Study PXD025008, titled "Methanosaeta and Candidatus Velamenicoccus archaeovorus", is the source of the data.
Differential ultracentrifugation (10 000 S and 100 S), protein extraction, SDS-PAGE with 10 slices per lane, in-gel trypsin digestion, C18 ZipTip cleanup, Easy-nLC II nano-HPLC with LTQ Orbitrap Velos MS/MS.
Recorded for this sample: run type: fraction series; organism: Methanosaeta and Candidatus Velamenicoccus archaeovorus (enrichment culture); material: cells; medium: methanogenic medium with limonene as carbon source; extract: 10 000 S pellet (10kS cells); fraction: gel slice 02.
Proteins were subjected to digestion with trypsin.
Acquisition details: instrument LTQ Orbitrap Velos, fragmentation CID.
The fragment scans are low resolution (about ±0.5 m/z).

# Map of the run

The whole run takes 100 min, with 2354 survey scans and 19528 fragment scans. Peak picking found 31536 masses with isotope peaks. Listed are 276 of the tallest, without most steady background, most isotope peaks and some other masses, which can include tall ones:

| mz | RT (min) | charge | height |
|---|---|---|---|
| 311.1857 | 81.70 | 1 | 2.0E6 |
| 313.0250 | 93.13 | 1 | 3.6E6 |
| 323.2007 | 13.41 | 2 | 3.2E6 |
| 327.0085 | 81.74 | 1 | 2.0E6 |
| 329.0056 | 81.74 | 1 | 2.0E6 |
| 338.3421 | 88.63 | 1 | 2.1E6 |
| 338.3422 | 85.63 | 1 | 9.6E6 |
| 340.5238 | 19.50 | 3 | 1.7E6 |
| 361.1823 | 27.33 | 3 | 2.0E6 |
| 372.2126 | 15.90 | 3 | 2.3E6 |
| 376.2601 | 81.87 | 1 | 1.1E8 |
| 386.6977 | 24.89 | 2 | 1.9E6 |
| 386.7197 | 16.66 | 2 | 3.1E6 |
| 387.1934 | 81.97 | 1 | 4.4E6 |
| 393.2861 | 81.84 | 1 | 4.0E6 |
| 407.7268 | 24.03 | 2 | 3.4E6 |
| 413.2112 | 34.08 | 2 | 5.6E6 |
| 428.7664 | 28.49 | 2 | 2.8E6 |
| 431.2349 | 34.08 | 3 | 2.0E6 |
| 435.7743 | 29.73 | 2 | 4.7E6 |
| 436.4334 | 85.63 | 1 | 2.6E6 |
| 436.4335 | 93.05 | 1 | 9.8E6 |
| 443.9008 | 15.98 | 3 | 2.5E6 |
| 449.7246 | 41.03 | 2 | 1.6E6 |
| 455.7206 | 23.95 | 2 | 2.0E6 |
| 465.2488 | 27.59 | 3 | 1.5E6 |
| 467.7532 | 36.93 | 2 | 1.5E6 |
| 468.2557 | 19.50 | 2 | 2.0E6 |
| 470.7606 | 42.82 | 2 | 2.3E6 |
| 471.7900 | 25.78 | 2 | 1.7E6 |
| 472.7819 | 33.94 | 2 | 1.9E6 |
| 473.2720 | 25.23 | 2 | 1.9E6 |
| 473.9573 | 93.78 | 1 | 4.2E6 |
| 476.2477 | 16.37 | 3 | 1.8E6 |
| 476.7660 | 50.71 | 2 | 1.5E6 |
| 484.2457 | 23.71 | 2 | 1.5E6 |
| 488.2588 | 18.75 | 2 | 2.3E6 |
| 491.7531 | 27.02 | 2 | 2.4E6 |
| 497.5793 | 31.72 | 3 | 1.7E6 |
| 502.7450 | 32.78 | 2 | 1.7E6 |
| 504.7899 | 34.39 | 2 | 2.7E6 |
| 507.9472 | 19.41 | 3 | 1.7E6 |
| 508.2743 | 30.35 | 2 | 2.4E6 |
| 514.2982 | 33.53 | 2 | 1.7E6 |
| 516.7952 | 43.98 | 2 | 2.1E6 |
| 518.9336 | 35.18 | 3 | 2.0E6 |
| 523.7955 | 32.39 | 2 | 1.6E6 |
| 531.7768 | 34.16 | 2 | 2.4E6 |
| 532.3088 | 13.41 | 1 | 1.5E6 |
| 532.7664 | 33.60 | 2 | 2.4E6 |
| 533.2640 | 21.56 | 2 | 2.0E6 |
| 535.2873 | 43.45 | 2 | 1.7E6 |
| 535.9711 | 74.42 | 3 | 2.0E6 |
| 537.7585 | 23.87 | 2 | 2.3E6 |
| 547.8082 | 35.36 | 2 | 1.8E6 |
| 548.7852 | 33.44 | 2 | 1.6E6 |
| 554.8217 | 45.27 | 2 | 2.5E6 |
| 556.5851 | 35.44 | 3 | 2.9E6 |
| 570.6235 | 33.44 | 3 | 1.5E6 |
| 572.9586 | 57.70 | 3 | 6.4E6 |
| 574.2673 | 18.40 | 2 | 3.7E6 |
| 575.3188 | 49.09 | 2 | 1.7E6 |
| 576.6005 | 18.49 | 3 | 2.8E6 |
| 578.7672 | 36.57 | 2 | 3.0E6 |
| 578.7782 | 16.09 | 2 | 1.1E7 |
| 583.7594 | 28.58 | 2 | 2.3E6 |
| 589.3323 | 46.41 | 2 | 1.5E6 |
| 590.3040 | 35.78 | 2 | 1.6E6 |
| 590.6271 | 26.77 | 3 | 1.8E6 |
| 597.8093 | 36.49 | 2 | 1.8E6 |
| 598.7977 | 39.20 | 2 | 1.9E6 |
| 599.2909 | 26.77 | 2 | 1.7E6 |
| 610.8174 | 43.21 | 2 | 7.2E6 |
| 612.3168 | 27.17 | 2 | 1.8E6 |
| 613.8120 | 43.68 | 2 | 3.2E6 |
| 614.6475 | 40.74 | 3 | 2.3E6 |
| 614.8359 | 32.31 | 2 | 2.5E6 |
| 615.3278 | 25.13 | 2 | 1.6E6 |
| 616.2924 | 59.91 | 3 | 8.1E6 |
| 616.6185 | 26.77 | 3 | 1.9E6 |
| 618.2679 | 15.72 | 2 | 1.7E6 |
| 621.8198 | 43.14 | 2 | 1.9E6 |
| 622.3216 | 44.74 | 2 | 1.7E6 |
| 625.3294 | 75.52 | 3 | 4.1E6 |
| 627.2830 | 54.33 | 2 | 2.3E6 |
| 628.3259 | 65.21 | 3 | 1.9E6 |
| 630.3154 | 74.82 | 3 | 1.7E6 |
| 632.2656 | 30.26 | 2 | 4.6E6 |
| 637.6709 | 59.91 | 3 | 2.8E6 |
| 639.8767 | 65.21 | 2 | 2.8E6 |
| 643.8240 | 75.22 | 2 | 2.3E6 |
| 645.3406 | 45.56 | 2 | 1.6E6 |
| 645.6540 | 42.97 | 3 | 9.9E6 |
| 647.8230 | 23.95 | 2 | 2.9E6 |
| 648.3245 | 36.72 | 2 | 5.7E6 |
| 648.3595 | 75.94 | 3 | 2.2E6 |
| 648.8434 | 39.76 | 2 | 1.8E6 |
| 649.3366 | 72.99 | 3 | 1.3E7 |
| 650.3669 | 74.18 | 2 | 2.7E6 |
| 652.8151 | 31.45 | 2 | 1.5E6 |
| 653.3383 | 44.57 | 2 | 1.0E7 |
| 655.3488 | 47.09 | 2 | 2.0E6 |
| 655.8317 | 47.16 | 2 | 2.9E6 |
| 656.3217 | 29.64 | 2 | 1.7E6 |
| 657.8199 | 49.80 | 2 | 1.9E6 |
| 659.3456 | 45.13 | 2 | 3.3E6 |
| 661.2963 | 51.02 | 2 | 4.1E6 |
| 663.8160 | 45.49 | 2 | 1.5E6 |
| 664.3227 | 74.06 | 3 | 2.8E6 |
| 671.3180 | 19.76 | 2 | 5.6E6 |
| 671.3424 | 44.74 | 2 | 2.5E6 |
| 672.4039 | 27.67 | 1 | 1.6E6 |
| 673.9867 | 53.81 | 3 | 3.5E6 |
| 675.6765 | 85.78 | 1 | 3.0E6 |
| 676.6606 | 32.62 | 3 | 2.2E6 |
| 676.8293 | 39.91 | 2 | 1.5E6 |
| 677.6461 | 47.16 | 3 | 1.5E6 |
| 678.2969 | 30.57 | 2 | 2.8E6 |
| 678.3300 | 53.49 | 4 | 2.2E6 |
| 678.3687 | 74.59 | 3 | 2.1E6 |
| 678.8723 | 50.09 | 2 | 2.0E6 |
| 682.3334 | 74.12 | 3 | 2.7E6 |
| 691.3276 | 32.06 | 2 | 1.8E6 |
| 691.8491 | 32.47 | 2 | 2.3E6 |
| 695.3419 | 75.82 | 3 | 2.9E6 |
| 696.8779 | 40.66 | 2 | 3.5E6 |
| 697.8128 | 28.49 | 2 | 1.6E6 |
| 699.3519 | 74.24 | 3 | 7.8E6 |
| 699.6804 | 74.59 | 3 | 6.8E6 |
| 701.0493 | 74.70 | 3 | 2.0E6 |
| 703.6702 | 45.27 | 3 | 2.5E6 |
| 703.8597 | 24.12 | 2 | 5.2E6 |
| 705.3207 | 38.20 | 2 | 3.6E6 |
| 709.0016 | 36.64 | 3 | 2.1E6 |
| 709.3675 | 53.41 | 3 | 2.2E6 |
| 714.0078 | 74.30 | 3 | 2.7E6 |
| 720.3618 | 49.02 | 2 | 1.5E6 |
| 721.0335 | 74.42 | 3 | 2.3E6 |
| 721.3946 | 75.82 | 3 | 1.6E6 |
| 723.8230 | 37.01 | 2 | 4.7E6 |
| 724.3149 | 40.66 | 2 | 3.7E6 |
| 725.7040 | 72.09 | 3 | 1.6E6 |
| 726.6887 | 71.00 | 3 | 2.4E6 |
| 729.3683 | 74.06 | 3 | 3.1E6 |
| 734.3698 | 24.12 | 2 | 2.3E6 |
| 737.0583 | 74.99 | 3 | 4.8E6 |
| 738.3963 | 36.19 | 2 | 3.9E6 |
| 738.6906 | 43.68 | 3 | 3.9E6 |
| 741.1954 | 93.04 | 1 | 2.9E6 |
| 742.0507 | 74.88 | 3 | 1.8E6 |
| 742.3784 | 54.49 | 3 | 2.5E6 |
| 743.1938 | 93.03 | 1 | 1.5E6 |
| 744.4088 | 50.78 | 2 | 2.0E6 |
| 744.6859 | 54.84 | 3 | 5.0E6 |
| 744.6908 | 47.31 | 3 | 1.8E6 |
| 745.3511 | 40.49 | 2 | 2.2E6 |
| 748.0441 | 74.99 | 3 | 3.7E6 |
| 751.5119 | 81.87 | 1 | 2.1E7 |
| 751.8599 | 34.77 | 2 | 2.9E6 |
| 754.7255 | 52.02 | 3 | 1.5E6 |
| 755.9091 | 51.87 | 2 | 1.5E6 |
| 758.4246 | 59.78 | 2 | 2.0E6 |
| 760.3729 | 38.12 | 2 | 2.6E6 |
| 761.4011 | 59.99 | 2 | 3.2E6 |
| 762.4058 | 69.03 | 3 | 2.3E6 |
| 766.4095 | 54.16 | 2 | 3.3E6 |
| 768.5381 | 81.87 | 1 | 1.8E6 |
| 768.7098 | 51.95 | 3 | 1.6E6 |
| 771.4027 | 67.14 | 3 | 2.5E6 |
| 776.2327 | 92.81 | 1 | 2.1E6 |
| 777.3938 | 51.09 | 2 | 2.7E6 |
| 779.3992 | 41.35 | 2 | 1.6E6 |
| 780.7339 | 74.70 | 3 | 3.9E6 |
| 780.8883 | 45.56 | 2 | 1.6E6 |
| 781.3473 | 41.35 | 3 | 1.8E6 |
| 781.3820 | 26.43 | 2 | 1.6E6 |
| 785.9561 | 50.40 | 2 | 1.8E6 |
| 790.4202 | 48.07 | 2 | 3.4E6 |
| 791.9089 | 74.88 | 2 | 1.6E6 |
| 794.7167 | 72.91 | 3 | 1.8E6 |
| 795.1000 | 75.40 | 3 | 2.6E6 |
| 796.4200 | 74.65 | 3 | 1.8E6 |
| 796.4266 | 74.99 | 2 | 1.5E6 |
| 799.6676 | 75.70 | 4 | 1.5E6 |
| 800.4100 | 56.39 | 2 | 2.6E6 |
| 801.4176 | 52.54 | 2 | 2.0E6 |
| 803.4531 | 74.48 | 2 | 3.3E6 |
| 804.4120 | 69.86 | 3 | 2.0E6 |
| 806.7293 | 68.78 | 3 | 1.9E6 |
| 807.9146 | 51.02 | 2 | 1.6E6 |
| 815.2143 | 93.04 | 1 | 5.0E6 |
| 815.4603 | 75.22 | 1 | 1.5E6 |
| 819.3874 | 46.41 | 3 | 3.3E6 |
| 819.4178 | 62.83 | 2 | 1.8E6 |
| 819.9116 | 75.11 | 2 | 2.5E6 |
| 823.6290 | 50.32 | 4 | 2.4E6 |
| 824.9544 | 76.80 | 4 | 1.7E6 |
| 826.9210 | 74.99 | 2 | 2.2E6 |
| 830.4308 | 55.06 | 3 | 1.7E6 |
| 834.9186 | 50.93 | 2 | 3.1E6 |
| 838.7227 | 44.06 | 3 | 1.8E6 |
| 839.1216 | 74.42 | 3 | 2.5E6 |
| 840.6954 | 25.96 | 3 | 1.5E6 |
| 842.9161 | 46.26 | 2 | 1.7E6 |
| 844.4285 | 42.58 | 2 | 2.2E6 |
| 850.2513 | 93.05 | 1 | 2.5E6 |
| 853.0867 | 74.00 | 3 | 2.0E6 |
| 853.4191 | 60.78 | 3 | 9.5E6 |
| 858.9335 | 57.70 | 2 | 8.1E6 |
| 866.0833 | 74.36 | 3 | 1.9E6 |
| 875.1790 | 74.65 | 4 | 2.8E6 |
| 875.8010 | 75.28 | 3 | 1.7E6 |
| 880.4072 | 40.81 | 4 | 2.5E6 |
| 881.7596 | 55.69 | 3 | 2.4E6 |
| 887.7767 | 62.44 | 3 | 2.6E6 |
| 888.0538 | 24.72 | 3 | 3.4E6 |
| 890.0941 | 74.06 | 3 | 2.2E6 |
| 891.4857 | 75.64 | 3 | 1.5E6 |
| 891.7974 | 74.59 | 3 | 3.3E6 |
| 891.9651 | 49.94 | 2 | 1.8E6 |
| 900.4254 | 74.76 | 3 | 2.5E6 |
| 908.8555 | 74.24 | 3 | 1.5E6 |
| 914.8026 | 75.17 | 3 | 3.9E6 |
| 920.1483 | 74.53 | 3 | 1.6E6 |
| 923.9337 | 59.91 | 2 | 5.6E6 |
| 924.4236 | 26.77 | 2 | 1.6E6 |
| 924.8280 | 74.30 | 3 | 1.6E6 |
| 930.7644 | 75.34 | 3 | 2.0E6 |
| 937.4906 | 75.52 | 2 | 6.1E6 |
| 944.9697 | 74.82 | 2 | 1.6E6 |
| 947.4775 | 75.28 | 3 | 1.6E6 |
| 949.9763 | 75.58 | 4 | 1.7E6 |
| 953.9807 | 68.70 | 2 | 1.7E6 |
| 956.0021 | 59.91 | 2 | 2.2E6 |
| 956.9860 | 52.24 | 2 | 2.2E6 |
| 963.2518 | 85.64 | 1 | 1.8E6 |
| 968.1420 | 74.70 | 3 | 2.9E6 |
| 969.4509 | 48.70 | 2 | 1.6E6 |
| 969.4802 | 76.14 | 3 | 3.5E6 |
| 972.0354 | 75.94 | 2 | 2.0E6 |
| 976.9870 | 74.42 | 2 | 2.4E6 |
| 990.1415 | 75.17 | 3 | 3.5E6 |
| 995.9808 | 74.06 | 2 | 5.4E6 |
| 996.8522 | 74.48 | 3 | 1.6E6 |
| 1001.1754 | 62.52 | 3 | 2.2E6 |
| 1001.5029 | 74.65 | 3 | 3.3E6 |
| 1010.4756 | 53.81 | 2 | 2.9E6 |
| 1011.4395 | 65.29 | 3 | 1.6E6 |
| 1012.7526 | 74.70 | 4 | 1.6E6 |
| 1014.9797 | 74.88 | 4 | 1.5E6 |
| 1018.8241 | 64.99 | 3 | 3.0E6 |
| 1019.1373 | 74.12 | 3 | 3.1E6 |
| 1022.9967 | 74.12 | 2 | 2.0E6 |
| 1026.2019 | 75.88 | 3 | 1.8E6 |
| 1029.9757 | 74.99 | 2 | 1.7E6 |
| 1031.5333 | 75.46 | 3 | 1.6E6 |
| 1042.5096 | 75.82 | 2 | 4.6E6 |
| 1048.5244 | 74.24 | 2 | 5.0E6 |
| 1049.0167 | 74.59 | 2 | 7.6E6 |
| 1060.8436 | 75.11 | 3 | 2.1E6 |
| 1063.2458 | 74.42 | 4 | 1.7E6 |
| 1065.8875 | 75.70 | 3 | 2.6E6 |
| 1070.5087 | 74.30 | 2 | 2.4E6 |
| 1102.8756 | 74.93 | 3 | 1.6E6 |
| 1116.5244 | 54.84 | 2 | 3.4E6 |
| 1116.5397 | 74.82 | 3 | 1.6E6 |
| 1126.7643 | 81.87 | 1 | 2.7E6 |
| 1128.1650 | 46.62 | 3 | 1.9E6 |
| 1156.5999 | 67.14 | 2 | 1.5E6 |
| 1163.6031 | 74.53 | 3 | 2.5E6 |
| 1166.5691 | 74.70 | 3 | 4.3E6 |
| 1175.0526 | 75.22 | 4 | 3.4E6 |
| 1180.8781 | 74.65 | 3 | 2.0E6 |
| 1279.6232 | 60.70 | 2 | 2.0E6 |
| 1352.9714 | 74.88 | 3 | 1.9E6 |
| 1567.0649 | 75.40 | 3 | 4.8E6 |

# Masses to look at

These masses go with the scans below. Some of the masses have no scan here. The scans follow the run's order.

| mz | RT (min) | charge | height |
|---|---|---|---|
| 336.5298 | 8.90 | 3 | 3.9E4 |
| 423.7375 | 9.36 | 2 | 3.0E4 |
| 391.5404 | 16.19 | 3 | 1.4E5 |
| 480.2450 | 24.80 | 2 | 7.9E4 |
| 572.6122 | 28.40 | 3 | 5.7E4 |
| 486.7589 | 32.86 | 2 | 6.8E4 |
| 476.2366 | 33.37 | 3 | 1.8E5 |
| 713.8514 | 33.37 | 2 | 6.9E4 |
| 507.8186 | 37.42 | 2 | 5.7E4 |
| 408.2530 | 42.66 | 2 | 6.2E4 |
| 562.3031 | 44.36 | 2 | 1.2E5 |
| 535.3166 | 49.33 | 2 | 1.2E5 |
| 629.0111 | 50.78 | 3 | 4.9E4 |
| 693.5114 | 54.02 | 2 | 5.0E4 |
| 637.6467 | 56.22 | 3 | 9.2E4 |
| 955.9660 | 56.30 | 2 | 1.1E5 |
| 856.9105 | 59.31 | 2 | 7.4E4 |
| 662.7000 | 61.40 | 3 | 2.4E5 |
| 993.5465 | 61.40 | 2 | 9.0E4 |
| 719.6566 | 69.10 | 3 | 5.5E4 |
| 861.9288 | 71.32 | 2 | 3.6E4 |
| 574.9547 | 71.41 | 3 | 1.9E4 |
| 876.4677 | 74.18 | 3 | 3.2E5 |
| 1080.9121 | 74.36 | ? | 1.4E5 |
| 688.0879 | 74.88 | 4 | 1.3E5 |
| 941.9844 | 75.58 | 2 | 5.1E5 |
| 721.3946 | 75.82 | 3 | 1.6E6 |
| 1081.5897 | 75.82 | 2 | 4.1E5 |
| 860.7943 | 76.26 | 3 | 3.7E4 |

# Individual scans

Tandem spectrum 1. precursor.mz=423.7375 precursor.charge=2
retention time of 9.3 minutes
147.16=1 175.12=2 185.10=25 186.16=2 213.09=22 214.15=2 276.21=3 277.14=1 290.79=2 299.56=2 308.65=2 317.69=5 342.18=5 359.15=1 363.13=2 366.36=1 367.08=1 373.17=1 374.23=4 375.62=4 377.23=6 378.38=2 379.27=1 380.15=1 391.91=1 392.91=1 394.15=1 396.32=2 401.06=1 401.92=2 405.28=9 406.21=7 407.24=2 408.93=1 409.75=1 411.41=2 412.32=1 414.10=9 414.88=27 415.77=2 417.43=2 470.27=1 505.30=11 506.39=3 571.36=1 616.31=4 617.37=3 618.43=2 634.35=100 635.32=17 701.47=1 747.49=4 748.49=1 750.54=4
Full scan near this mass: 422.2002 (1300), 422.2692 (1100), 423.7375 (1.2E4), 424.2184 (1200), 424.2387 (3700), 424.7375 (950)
Peaks accounted for:
185.10	a2
213.09	b2
276.21	y2
308.65	y5-H2O 2+
317.69	y5 2+
342.18	b3
374.23	y6 2+
377.23	y3
378.38	y3 M+1
414.88	precursor-H2O 2+
505.30	y4
506.39	y4 M+1
616.31	y5-H2O
634.35	y5
635.32	y5 M+1
747.49	y6
748.49	y6 M+1
Putative peptide: VIEQTTR
How sure: near certain, 99%

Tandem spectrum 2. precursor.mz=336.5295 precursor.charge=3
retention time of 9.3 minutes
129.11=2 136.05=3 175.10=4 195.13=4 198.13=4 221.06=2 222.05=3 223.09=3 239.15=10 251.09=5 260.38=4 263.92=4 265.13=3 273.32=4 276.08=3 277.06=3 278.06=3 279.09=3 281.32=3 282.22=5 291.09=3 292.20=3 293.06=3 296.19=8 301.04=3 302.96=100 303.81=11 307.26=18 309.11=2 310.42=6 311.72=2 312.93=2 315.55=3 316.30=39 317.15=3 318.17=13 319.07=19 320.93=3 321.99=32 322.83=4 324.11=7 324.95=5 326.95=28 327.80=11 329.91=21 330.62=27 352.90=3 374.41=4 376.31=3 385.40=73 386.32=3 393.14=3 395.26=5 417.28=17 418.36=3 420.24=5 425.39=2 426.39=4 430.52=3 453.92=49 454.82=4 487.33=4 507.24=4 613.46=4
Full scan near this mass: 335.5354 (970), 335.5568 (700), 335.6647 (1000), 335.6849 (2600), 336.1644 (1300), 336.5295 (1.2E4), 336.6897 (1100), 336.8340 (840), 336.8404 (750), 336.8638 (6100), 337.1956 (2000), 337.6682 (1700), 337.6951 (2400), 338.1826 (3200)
Peaks accounted for:
175.10	y1
239.15	b2
296.19	b5 2+
302.96	y7 3+
307.26	y5 2+
330.62	precursor-H2O 3+
385.40	y6 2+
395.26	b3
417.28	y3
418.36	y3 M+1
453.92	y7 2+
613.46	y5
Putative peptide: THRPVIER
How sure: near certain, 99%

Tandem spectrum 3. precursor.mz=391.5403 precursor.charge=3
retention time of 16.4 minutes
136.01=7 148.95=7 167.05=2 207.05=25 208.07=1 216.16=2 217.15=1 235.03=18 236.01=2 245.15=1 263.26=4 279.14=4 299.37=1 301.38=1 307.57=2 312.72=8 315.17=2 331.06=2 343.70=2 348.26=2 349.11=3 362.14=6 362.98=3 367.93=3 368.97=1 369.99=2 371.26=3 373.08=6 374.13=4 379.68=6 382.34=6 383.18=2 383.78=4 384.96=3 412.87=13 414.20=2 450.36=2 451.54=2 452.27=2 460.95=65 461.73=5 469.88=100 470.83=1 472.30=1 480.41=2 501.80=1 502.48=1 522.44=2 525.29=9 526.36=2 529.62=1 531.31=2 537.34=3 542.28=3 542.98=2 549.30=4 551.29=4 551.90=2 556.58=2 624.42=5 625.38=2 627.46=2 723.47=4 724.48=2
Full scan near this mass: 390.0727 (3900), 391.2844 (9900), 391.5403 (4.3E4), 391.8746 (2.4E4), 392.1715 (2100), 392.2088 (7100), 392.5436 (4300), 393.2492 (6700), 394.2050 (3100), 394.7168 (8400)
Peaks accounted for:
136.01	immonium Y
207.05	a2
235.03	b2
263.26	y5 2+
312.72	y6 2+
349.11	b3
412.87	y8 2+
450.36	b4
460.95	y9-H2O 2+
469.88	y9 2+
525.29	y5
526.36	y5 M+1
549.30	b5
551.29	y10 2+
624.42	y6
625.38	y6 M+1
723.47	y7
724.48	y7 M+1
Putative peptide: AYNTVVPHSGK
How sure: near certain, 99%

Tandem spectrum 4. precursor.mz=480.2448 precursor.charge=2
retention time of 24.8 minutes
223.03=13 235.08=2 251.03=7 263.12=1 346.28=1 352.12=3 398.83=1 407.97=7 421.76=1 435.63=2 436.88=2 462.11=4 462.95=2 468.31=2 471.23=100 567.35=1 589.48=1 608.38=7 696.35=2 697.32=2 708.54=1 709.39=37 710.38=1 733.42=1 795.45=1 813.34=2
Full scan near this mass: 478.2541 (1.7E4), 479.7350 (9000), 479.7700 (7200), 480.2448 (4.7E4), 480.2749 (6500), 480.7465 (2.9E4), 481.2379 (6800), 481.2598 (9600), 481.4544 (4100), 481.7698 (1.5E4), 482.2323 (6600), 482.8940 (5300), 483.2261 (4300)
Peaks accounted for:
223.03	a2
251.03	b2
352.12	b3
471.23	precursor-H2O 2+
608.38	y5
709.39	y6
710.38	y6 M+1
813.34	b7
Putative peptide: SYTGQYLK
How sure: near certain, 99%

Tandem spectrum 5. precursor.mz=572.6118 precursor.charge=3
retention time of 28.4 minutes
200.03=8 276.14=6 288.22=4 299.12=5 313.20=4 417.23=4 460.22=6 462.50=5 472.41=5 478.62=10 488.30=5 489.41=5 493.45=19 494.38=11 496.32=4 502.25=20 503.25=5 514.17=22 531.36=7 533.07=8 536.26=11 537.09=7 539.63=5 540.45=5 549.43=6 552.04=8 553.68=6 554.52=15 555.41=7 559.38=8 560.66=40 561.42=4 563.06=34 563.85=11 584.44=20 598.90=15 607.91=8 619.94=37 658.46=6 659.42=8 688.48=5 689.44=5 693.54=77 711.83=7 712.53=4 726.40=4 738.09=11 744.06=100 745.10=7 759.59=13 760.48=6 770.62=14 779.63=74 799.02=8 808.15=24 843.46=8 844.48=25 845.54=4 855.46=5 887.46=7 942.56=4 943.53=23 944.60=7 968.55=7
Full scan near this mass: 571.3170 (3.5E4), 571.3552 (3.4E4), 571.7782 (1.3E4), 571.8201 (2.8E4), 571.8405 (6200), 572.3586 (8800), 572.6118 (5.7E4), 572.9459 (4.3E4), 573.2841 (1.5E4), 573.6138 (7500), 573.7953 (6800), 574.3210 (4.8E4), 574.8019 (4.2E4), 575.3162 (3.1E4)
Peaks accounted for:
276.14	y2
313.20	b4-H2O
460.22	b5-H2O
502.25	y4
503.25	y4 M+1
549.43	b6
584.44	y10 2+
598.90	b12-H2O 2+
607.91	b12 2+
619.94	y11 2+
693.54	y12 2+
744.06	y13 2+
779.63	y14 2+
799.02	y15-H2O 2+
808.15	y15 2+
Putative peptide: TGATFAGTTYKDPETR
How sure: near certain, 99%

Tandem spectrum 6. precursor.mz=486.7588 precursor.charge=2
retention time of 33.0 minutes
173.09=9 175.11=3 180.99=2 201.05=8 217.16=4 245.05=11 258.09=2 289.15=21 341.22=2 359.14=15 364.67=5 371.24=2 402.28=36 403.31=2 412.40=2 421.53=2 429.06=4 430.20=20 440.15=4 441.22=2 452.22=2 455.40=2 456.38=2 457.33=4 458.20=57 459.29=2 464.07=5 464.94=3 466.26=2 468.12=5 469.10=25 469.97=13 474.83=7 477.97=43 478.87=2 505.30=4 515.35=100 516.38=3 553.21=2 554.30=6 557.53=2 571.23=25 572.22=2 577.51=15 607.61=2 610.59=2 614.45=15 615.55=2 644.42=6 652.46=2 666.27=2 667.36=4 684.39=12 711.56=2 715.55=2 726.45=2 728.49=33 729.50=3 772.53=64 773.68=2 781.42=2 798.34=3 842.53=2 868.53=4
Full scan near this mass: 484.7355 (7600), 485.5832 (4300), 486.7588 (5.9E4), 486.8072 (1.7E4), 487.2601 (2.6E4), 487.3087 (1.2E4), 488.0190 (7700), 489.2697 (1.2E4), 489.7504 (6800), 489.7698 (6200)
Peaks accounted for:
175.11	y1
217.16	a2
245.05	b2
289.15	y2
341.22	b3-H2O
359.14	b3
402.28	y3
403.31	y3 M+1
430.20	a4
440.15	b4-H2O
458.20	b4
459.29	b4 M+1
477.97	precursor-H2O 2+
515.35	y4
516.38	y4 M+1
554.30	b5-NH3
571.23	b5
572.22	b5 M+1
614.45	y5
615.55	y5 M+1
666.27	b6-H2O
667.36	b6-NH3
684.39	b6
728.49	y6
729.50	y6 M+1
781.42	b7-NH3
798.34	b7
Putative peptide: DENVLLNR
How sure: near certain, 99%

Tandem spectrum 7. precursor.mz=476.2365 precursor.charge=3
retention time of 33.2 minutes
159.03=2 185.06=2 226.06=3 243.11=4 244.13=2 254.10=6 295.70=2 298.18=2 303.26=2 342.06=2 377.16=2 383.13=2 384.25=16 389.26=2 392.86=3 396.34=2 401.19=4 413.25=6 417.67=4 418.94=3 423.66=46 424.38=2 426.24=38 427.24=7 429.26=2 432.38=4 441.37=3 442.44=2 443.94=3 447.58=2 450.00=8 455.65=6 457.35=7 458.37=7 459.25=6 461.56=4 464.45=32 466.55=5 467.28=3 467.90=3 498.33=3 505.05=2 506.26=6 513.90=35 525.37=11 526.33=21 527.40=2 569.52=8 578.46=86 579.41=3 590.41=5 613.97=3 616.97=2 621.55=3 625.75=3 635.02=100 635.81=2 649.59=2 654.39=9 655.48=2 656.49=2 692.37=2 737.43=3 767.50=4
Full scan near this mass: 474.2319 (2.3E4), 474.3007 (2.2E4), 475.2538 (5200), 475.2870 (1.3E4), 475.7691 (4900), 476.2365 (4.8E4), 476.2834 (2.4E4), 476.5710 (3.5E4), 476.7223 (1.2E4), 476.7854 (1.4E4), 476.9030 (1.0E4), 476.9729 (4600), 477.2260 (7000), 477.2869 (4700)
Peaks accounted for:
254.10	b3-H2O
303.26	y2
377.16	y6 2+
384.25	b4-NH3
401.19	b4
423.66	y10 3+
432.38	y3
513.90	y8 2+
569.52	y9-H2O 2+
578.46	y9 2+
590.41	y5
635.02	y10 2+
Putative peptide: GTIESWYGTEKR
How sure: near certain, 99%

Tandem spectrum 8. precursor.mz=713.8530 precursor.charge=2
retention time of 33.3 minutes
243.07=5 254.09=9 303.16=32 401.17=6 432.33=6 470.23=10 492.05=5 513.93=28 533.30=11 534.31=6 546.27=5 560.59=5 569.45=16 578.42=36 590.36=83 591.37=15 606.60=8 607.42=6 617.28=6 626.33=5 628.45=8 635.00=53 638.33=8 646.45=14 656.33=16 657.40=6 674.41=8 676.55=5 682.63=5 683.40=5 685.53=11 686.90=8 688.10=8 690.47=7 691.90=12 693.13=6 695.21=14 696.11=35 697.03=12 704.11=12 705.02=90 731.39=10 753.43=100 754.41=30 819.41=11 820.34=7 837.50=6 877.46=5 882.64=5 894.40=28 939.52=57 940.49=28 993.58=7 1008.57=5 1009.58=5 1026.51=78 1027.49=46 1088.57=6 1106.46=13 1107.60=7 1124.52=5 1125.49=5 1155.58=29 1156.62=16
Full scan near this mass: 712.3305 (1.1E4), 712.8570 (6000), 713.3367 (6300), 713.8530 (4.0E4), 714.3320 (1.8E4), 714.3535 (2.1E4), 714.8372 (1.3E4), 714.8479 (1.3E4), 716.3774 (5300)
The same neutral mass as scan 7, at another charge and at about the same time. Recurring here: scan 7's b4, y2, y3, y5, y8 2+, y9 2+ and y10 2+.
Peaks accounted for:
254.09	b3-H2O
303.16	y2
401.17	b4
432.33	y3
470.23	b5-H2O
513.93	y8 2+
533.30	y4
569.45	y9-H2O 2+
578.42	y9 2+
590.36	y5
591.37	y5 M+1
635.00	y10 2+
656.33	b6-H2O
657.40	b6-H2O M+1
674.41	b6
685.53	y11 2+
705.02	precursor-H2O 2+
753.43	y6
754.41	y6 M+1
819.41	b7-H2O
820.34	b7-H2O M+1
837.50	b7
894.40	b8
939.52	y7
940.49	y7 M+1
1008.57	y8-H2O
1009.58	y8-NH3
1026.51	y8
1027.49	y8 M+1
1106.46	b10-H2O
1107.60	b10-H2O M+1
1124.52	b10
1155.58	y9
1156.62	y9 M+1
Putative peptide: GTIESWYGTEKR
How sure: near certain, 99%

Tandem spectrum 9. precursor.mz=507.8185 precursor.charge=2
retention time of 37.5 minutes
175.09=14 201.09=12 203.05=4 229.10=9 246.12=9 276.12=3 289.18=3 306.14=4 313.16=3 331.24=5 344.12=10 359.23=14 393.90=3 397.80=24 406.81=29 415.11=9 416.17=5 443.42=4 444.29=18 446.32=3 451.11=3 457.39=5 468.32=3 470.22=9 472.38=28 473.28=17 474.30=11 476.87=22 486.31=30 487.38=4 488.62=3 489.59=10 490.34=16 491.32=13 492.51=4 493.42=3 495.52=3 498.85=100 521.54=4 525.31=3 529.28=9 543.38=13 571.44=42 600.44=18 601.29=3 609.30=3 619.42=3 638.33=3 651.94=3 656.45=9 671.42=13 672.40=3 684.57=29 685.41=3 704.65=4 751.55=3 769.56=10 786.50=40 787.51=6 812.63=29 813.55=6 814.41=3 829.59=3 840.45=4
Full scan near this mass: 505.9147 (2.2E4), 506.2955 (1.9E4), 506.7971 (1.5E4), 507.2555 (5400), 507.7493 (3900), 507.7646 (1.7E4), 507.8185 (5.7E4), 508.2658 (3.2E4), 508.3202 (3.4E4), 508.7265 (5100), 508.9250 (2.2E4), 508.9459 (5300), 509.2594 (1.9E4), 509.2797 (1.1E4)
Peaks accounted for:
175.09	y1 or a2
229.10	y2-NH3
246.12	y2
313.16	b3-H2O
331.24	b3
359.23	y3
406.81	y7 2+
444.29	b4
457.39	y8 2+
472.38	y4
498.85	precursor-H2O 2+
525.31	b5-H2O
543.38	b5
571.44	y5
656.45	b6
684.57	y6
685.41	y6 M+1
751.55	b7-H2O
769.56	b7
812.63	y7
813.55	y7 M+1
Putative peptide: TTQIVILAR
How sure: near certain, 99%

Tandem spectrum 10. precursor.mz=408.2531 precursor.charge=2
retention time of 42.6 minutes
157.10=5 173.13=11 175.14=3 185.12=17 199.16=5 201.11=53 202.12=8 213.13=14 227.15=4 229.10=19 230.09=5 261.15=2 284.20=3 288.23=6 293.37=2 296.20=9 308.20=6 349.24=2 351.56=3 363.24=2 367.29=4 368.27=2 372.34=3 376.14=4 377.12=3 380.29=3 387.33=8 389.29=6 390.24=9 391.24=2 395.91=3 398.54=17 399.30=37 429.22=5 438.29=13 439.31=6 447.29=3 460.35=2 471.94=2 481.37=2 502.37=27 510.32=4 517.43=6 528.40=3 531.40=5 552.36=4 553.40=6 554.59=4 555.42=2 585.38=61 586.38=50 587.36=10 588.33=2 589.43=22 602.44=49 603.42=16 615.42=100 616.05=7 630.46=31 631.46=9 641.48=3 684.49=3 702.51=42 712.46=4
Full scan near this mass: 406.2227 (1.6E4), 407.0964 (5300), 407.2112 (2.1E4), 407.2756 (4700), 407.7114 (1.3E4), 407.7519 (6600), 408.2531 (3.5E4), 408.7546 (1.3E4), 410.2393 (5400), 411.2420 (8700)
Peaks accounted for:
173.13	a2
175.14	y1
201.11	b2
288.23	y2
296.20	b3-H2O
387.33	y3
399.30	precursor-H2O 2+
429.22	b4
502.37	y4
510.32	b5-H2O
528.40	b5
615.42	y5
641.48	b6
684.49	y6-H2O
702.51	y6
Putative peptide: ISLDVIR
How sure: likely, 80%
Alternative assignments: ISIDVIR - long shot, 20%
These differ only by I and L, which have the same mass.

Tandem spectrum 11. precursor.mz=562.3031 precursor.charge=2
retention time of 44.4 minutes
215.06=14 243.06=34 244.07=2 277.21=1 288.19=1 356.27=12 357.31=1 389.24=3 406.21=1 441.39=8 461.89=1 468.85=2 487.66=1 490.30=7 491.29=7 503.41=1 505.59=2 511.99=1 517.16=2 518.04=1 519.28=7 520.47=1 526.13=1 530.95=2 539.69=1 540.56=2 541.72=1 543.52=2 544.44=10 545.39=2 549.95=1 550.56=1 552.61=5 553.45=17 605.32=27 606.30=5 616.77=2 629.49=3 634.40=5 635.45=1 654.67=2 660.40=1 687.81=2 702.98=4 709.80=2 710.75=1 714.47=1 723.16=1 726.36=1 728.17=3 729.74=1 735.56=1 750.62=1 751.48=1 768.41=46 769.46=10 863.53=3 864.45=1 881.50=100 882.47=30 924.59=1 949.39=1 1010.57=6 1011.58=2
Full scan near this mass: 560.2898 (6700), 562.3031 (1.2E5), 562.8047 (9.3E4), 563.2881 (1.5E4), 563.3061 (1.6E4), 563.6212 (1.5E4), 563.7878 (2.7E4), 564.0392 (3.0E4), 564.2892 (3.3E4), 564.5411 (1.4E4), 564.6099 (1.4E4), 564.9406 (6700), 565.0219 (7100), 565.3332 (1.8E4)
Peaks accounted for:
215.06	a2
243.06	b2
356.27	b3
357.31	b3 M+1
389.24	y3
441.39	y7 2+
490.30	y4
519.28	b4
520.47	b4 M+1
553.45	precursor-H2O 2+
605.32	y5
634.40	b5
635.45	b5 M+1
768.41	y6
769.46	y6 M+1
863.53	y7-H2O
881.50	y7
882.47	y7 M+1
1010.57	y8
1011.58	y8 M+1
Putative peptide: IELYDTTLR
How sure: near certain, 99%

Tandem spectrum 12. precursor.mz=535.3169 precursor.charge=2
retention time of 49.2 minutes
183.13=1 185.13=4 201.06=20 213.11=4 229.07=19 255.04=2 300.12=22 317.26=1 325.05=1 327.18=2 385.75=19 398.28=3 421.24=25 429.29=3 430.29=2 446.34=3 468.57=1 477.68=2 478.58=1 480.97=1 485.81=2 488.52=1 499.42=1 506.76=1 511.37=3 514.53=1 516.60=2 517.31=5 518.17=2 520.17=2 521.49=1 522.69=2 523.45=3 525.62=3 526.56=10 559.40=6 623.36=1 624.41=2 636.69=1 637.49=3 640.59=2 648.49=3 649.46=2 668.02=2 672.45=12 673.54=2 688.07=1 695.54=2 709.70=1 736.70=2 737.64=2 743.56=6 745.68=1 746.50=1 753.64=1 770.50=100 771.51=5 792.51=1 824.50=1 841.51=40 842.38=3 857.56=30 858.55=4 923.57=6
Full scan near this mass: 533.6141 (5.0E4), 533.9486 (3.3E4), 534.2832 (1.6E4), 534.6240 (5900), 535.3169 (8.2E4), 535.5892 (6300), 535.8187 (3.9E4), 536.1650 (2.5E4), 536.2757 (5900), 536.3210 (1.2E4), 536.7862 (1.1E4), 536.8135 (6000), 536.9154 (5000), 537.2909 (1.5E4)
Peaks accounted for:
201.06	a2
229.07	b2
300.12	b3
385.75	y7 2+
421.24	y8 2+
429.29	y4-NH3
446.34	y4
511.37	b5
526.56	precursor-H2O 2+
559.40	y5
624.41	b6
770.50	y7
771.51	y7 M+1
841.51	y8
842.38	y8 M+1
923.57	b9
Putative peptide: DLAPNLSLVK
How sure: near certain, 99%

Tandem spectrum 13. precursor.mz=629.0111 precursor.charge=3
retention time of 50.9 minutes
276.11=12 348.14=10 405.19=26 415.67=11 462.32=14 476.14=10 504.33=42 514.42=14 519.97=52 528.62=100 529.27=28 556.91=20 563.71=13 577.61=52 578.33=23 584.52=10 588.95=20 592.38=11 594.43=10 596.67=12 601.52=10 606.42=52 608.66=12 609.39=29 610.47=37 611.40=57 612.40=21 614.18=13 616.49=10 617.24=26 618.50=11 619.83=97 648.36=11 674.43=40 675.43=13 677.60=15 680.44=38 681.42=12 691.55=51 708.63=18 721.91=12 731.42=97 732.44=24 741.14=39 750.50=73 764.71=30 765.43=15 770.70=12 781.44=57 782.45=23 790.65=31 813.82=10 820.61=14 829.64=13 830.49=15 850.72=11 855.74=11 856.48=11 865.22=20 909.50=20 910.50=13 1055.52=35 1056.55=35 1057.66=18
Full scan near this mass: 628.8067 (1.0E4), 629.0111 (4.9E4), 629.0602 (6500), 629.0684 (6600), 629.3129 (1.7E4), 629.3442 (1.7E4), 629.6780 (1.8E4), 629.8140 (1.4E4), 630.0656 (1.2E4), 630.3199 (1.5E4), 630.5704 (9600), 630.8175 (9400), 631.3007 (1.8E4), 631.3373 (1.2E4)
Peaks accounted for:
405.19	y3
504.33	y4
528.62	b11 2+
606.42	b13 2+
617.24	y5
674.43	y6
675.43	y6 M+1
691.55	b15 2+
708.63	y14 2+
731.42	y7
732.44	y7 M+1
741.14	b16 2+
764.71	y15 2+
781.44	b17-H2O 2+
790.65	b17 2+
829.64	y16 2+
830.49	y8
865.22	y17 2+
1055.52	b11
Putative peptide: GVAELDGKGEVVGGIVVMR
How sure: near certain, 99%

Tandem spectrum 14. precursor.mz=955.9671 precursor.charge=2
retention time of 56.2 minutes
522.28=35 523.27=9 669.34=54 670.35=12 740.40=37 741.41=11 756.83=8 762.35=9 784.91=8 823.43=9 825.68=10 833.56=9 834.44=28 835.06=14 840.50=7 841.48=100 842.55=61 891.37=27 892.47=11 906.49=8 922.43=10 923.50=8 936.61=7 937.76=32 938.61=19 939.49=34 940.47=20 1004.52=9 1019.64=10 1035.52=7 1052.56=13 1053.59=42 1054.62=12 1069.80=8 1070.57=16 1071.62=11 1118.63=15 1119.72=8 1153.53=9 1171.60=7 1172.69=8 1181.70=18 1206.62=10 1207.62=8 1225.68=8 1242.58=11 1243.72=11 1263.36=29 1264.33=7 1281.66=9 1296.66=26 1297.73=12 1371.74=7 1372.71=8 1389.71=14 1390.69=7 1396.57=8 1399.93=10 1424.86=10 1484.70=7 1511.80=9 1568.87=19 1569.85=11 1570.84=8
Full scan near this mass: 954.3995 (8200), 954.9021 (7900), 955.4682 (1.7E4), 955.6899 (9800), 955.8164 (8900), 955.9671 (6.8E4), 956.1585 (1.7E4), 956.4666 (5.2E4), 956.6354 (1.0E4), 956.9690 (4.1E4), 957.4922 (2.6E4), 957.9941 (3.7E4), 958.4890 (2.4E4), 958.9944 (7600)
Peaks accounted for:
522.28	y5
523.27	y5 M+1
669.34	y6
670.35	y6 M+1
740.40	y7
741.41	y7 M+1
784.91	y15 2+
823.43	y8-H2O
834.44	y16 2+
840.50	b8-H2O
841.48	y8
842.55	y8 M+1
936.61	y9-H2O
939.49	b9-H2O
1035.52	y10-H2O
1052.56	b10-H2O
1053.59	y10
1054.62	y10 M+1
1070.57	b10
1071.62	b10 M+1
1153.53	b11-H2O
1171.60	b11
1181.70	y11
1225.68	b12-NH3
1242.58	b12
1243.72	b12 M+1
1296.66	y12
1297.73	y12 M+1
1371.74	b13-H2O
1372.71	b13-NH3
1389.71	b13
1390.69	b13 M+1
1424.86	y13
1511.80	y14
1568.87	y15
1569.85	y15 M+1
Putative peptide: ENVGSQDQVITAFGGFNK
How sure: near certain, 99%

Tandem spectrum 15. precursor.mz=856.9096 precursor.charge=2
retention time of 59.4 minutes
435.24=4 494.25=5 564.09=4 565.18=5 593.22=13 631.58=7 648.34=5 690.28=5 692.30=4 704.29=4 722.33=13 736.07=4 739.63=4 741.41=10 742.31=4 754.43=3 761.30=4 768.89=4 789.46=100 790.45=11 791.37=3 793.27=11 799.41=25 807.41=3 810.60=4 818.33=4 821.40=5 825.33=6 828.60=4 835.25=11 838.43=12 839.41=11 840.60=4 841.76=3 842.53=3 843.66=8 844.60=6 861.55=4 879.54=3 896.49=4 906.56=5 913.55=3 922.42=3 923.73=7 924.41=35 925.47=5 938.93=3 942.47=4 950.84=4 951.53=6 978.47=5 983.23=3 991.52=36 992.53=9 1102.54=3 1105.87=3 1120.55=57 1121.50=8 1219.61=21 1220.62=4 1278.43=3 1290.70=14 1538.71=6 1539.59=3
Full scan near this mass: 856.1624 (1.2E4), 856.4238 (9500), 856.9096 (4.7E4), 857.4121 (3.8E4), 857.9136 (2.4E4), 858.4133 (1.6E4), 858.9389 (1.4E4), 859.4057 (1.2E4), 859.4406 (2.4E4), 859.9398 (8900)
Peaks accounted for:
435.24	y3
494.25	b5
593.22	b6
692.30	y5
704.29	b7-H2O
722.33	b7
789.46	y6
790.45	y6 M+1
821.40	y14 2+
825.33	a8
835.25	b8-H2O
924.41	b9
925.47	b9 M+1
991.52	y8
992.53	y8 M+1
1102.54	y9-H2O
1120.55	y9
1121.50	y9 M+1
1219.61	y10
1220.62	y10 M+1
1278.43	b12
1290.70	y11
1538.71	b14
1539.59	b14 M+1
Putative peptide: AYGMAVEMAPQEFIR
How sure: near certain, 99%

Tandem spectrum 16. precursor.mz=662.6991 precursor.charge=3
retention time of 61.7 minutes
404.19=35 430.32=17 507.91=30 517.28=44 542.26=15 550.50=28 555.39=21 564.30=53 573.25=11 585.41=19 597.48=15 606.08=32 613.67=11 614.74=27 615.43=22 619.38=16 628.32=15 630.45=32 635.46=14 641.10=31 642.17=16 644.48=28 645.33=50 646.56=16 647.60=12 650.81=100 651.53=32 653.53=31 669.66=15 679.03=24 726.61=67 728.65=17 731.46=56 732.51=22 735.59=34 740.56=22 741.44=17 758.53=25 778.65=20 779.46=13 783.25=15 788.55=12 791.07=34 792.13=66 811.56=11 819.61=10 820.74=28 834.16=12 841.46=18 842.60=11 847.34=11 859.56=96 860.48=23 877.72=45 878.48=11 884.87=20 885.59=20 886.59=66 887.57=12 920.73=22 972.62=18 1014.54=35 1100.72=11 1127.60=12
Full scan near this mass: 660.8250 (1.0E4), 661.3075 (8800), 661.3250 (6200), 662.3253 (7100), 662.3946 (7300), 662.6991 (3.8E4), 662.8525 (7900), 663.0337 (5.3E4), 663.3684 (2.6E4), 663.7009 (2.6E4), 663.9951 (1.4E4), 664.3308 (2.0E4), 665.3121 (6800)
Peaks accounted for:
404.19	y4
430.32	b4
507.91	b9 2+
517.28	y5
555.39	b10-H2O 2+
564.30	b10 2+
619.38	b11-H2O 2+
628.32	b11 2+
630.45	y6
679.03	b12 2+
726.61	b13-H2O 2+
728.65	y13 2+
731.46	y7
732.51	y7 M+1
735.59	b13 2+
758.53	b7
792.13	b14 2+
820.74	b15 2+
859.56	y8
860.48	y8 M+1
886.59	y16 2+ or b8
920.73	b17 2+
972.62	y9
1014.54	b9
1100.72	y10
1127.60	b10
Putative peptide: TLSQTQVQQIQTLIGEAK
How sure: near certain, 99%

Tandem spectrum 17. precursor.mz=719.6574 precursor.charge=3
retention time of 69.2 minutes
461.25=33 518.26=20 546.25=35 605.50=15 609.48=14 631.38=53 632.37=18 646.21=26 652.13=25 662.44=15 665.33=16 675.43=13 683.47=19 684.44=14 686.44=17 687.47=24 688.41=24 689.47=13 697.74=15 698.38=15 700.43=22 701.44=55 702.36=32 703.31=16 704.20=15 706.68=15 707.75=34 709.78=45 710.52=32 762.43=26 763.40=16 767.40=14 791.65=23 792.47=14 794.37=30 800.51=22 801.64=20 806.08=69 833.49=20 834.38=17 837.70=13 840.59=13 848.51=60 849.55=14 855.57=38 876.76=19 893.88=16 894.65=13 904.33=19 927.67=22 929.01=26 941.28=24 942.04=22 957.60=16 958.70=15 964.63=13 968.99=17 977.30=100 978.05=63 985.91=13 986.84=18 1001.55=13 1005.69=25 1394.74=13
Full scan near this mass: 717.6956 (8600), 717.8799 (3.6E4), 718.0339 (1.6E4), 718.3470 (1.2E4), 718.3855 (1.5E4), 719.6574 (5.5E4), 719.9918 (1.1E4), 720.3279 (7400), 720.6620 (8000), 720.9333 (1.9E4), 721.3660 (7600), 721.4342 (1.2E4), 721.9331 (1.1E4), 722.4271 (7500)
Peaks accounted for:
461.25	y3
631.38	y5
632.37	y5 M+1
662.44	b11 2+
697.74	b12 2+
762.43	y6
800.51	y13 2+
833.49	y7
848.51	b15 2+
893.88	y15 2+
929.01	y16 2+
941.28	b16 2+
964.63	b8
1005.69	b17 2+
1394.74	b12
Putative peptide: LWASVYEDDDEAMGIWQK selected as M+1
How sure: near certain, 99%

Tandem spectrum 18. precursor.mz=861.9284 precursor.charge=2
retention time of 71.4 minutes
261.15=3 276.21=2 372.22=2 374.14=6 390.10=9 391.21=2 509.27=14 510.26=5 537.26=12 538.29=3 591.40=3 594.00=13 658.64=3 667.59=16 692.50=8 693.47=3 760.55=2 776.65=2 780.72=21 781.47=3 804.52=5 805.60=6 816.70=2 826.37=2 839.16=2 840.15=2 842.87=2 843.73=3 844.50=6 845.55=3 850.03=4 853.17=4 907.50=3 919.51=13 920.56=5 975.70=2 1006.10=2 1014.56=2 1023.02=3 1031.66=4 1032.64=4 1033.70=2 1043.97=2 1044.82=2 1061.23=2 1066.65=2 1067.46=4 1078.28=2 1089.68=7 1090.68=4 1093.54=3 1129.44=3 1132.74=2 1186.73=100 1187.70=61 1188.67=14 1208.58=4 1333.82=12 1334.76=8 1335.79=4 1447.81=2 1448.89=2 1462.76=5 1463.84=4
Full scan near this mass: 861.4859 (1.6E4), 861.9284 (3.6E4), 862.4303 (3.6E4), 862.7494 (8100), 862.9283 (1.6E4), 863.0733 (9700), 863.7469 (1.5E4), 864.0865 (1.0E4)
Peaks accounted for:
261.15	b2
276.21	y2
372.22	b3-H2O
390.10	b3
391.21	b3 M+1
509.27	a4
537.26	b4
538.29	b4 M+1
591.40	y4
594.00	y10 2+
667.59	y11 2+
692.50	y5
693.47	y5 M+1
780.72	y13 2+
804.52	b7
805.60	y6
853.17	precursor-H2O 2+
919.51	y7
920.56	y7 M+1
1031.66	b9
1032.64	y8
1033.70	y8 M+1
1089.68	y9
1090.68	y9 M+1
1132.74	b10
1186.73	y10
1187.70	y10 M+1
1333.82	y11
1334.76	y11 M+1
1447.81	b12
1448.89	b12 M+1
1462.76	y12
1463.84	y12 M+1
Putative peptide: YPEFPGLNLTWETR
How sure: near certain, 99%

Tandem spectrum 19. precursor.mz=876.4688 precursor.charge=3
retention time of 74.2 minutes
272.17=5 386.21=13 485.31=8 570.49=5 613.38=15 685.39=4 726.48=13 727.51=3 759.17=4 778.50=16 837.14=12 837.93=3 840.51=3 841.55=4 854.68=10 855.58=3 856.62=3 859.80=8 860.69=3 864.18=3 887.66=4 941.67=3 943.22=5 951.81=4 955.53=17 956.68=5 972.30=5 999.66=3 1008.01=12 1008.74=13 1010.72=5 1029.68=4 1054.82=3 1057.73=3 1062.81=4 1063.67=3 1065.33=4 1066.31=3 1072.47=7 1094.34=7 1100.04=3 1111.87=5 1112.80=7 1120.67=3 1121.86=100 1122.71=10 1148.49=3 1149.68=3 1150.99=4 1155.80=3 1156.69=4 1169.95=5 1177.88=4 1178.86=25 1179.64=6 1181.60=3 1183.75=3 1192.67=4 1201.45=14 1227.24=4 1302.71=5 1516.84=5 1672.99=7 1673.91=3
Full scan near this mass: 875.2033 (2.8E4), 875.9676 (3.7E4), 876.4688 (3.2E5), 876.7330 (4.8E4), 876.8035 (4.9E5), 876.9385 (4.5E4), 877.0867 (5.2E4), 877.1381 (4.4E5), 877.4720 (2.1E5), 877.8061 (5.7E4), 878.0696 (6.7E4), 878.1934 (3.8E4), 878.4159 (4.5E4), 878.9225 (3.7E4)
Peaks accounted for:
272.17	y2
386.21	y3
485.31	y4
570.49	b5
613.38	y5
685.39	b6
726.48	y6
727.51	y6 M+1
759.17	b13 2+
778.50	b14-H2O 2+
837.14	b15 2+
854.68	y7
855.58	y7 M+1
887.66	b16 2+
955.53	y8
956.68	y8 M+1
972.30	y17 2+
1008.01	b18 2+
1010.72	b9
1029.68	y18 2+
1094.34	y19 2+
1112.80	b20-H2O 2+
1121.86	b20 2+
1178.86	b21 2+
1201.45	y21 2+
1227.24	b22 2+
1302.71	b11
1516.84	b13
1672.99	b15
1673.91	b15 M+1
Putative peptide: IITIEDPVEYELTGVTQLQVNPR
How sure: near certain, 99%

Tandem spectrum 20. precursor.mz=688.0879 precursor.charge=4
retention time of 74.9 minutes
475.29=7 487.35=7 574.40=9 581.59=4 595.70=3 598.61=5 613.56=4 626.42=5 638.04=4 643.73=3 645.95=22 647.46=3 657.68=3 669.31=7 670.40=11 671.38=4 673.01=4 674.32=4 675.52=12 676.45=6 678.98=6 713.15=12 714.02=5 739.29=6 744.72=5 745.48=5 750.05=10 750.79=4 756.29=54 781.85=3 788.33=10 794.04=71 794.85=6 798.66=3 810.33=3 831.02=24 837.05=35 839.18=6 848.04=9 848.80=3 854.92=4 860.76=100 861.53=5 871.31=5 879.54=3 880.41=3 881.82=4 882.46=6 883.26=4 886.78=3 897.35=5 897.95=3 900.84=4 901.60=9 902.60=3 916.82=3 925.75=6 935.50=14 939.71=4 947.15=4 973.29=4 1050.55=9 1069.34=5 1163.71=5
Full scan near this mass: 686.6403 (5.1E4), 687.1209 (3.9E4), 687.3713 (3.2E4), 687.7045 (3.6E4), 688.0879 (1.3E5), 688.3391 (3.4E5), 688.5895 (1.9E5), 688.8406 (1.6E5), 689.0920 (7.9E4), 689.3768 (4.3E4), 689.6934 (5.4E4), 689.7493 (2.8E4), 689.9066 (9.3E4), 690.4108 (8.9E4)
Peaks accounted for:
674.32	y6
713.15	y20 3+ or y13 2+
756.29	y21 3+
794.04	y22 3+
837.05	y23 3+
848.04	y16 2+
860.76	y24 3+
947.15	y18 2+
973.29	y9
Putative peptide: GLAELEDEVVVVAHDLSPSDTASMHK
How sure: very likely, 85%

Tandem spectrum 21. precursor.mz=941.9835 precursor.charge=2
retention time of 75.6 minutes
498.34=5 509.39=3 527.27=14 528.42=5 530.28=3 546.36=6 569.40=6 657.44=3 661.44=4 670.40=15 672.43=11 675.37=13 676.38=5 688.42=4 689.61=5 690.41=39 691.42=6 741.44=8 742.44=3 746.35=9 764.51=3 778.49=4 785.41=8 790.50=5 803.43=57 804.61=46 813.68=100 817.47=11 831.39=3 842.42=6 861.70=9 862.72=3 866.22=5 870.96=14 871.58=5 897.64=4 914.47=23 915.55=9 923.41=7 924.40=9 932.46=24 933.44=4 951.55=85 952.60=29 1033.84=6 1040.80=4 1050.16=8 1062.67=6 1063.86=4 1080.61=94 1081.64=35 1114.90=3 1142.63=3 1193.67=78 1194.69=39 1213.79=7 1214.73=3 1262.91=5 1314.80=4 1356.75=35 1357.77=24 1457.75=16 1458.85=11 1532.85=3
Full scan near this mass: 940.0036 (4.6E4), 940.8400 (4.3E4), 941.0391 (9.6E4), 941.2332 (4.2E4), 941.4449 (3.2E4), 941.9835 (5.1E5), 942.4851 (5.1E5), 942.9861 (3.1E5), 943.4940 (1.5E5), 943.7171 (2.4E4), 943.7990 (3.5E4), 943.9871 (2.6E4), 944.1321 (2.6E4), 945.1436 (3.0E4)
Peaks accounted for: none
Putative peptide: unknown

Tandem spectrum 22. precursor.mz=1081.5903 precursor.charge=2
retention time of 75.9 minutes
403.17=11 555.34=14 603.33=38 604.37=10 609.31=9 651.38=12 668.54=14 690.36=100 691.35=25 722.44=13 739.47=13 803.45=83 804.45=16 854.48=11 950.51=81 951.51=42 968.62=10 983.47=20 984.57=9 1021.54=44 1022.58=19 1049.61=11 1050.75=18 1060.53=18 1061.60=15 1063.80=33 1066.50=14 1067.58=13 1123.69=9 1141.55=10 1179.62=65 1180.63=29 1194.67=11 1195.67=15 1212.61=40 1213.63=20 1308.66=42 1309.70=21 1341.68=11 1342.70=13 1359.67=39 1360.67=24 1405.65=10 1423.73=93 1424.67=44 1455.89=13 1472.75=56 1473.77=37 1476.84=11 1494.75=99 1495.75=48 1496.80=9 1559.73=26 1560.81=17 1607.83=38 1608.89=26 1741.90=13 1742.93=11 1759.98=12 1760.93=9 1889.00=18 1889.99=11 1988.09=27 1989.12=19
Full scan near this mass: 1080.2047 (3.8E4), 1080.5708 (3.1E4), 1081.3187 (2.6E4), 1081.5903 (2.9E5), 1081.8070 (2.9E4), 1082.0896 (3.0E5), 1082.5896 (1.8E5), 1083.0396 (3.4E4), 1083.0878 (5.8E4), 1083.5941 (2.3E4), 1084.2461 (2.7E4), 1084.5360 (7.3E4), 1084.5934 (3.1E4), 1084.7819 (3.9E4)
Peaks accounted for:
403.17	y3
555.34	b5
603.33	y5
604.37	y5 M+1
651.38	b6-NH3
668.54	b6
690.36	y6
691.35	y6 M+1
722.44	b7-NH3
739.47	b7
803.45	y7
854.48	b8
950.51	y8
951.51	y8 M+1
968.62	y18 2+
983.47	b9
984.57	b9 M+1
1021.54	y9
1022.58	y9 M+1
1060.53	y10-H2O
1061.60	y10-H2O M+1
1066.50	b10-H2O
1141.55	b11
1179.62	y11
1180.63	y11 M+1
1194.67	b12-H2O
1195.67	b12-NH3
1212.61	b12
1213.63	b12 M+1
1308.66	y12
1309.70	y12 M+1
1341.68	b13-H2O
1342.70	b13-NH3
1359.67	b13
1360.67	b13 M+1
1405.65	y13-H2O
1423.73	y13
1424.67	y13 M+1
1472.75	b14
1473.77	b14 M+1
1494.75	y14
1495.75	y14 M+1
1559.73	b15
1560.81	b15 M+1
1607.83	y15
1608.89	y15 M+1
1741.90	b17-H2O
1759.98	b17
1760.93	b17 M+1
1889.00	b18
1889.99	b18 M+1
1988.09	b19
1989.12	b19 M+1
Putative peptide: IITNLLADETGAFLSSLEVR
How sure: near certain, 99%

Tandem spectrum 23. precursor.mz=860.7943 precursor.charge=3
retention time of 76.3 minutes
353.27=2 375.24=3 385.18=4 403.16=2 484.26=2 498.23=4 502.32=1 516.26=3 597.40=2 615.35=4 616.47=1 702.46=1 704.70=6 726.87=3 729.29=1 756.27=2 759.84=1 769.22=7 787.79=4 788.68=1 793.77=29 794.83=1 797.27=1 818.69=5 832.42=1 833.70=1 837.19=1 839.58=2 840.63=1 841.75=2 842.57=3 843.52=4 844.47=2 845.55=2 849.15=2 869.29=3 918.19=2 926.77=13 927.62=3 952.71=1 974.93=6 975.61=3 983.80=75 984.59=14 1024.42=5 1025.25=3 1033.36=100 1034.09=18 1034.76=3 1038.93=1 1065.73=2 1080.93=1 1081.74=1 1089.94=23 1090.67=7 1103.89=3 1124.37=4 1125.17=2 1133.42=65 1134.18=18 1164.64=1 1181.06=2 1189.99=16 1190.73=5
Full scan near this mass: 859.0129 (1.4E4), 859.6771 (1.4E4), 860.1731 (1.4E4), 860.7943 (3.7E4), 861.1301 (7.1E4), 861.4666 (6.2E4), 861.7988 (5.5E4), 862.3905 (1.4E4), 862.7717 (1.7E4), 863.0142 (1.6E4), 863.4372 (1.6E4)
Peaks accounted for:
375.24	y3
385.18	b4-H2O
498.23	b5-H2O
516.26	b5
597.40	b6-H2O
615.35	b6
616.47	b6 M+1
704.70	y13 2+
769.22	y14 2+
793.77	y22 3+
818.69	y15 2+
839.58	y7
840.63	y7 M+1
869.29	y16 2+
926.77	y17 2+
983.80	y18 2+
1033.36	y19 2+
1089.94	y20 2+
1133.42	y21 2+
1189.99	y22 2+
Putative peptide: AMISLVNDTVEGADVLLHLVDVTR
How sure: near certain, 99%

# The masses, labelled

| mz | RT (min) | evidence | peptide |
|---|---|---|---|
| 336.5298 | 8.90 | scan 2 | THRPVIER |
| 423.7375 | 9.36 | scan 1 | VIEQTTR |
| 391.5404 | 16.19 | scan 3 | AYNTVVPHSGK |
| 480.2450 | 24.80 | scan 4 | SYTGQYLK |
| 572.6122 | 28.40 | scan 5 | TGATFAGTTYKDPETR |
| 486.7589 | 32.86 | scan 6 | DENVLLNR |
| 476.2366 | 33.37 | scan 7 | GTIESWYGTEKR |
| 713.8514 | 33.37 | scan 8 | GTIESWYGTEKR |
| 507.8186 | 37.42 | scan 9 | TTQIVILAR |
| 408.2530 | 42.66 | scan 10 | ISLDVIR (I or L uncertain) |
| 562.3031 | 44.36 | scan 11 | IELYDTTLR |
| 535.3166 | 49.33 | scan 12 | DLAPNLSLVK |
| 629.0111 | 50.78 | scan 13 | GVAELDGKGEVVGGIVVMR |
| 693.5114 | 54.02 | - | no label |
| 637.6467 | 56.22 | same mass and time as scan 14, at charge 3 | ENVGSQDQVITAFGGFNK |
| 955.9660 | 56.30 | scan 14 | ENVGSQDQVITAFGGFNK |
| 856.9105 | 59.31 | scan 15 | AYGMAVEMAPQEFIR |
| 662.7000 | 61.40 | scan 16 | TLSQTQVQQIQTLIGEAK |
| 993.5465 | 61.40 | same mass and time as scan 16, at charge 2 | TLSQTQVQQIQTLIGEAK |
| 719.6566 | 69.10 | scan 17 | LWASVYEDDDEAMGIWQK selected as M+1 |
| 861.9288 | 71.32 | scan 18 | YPEFPGLNLTWETR |
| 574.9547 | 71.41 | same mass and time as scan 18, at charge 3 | YPEFPGLNLTWETR |
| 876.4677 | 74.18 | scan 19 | IITIEDPVEYELTGVTQLQVNPR |
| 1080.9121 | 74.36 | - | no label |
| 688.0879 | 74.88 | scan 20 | GLAELEDEVVVVAHDLSPSDTASMHK |
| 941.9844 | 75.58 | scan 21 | no label |
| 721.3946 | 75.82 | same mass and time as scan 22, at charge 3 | IITNLLADETGAFLSSLEVR |
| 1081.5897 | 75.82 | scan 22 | IITNLLADETGAFLSSLEVR |
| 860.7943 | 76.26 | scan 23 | AMISLVNDTVEGADVLLHLVDVTR |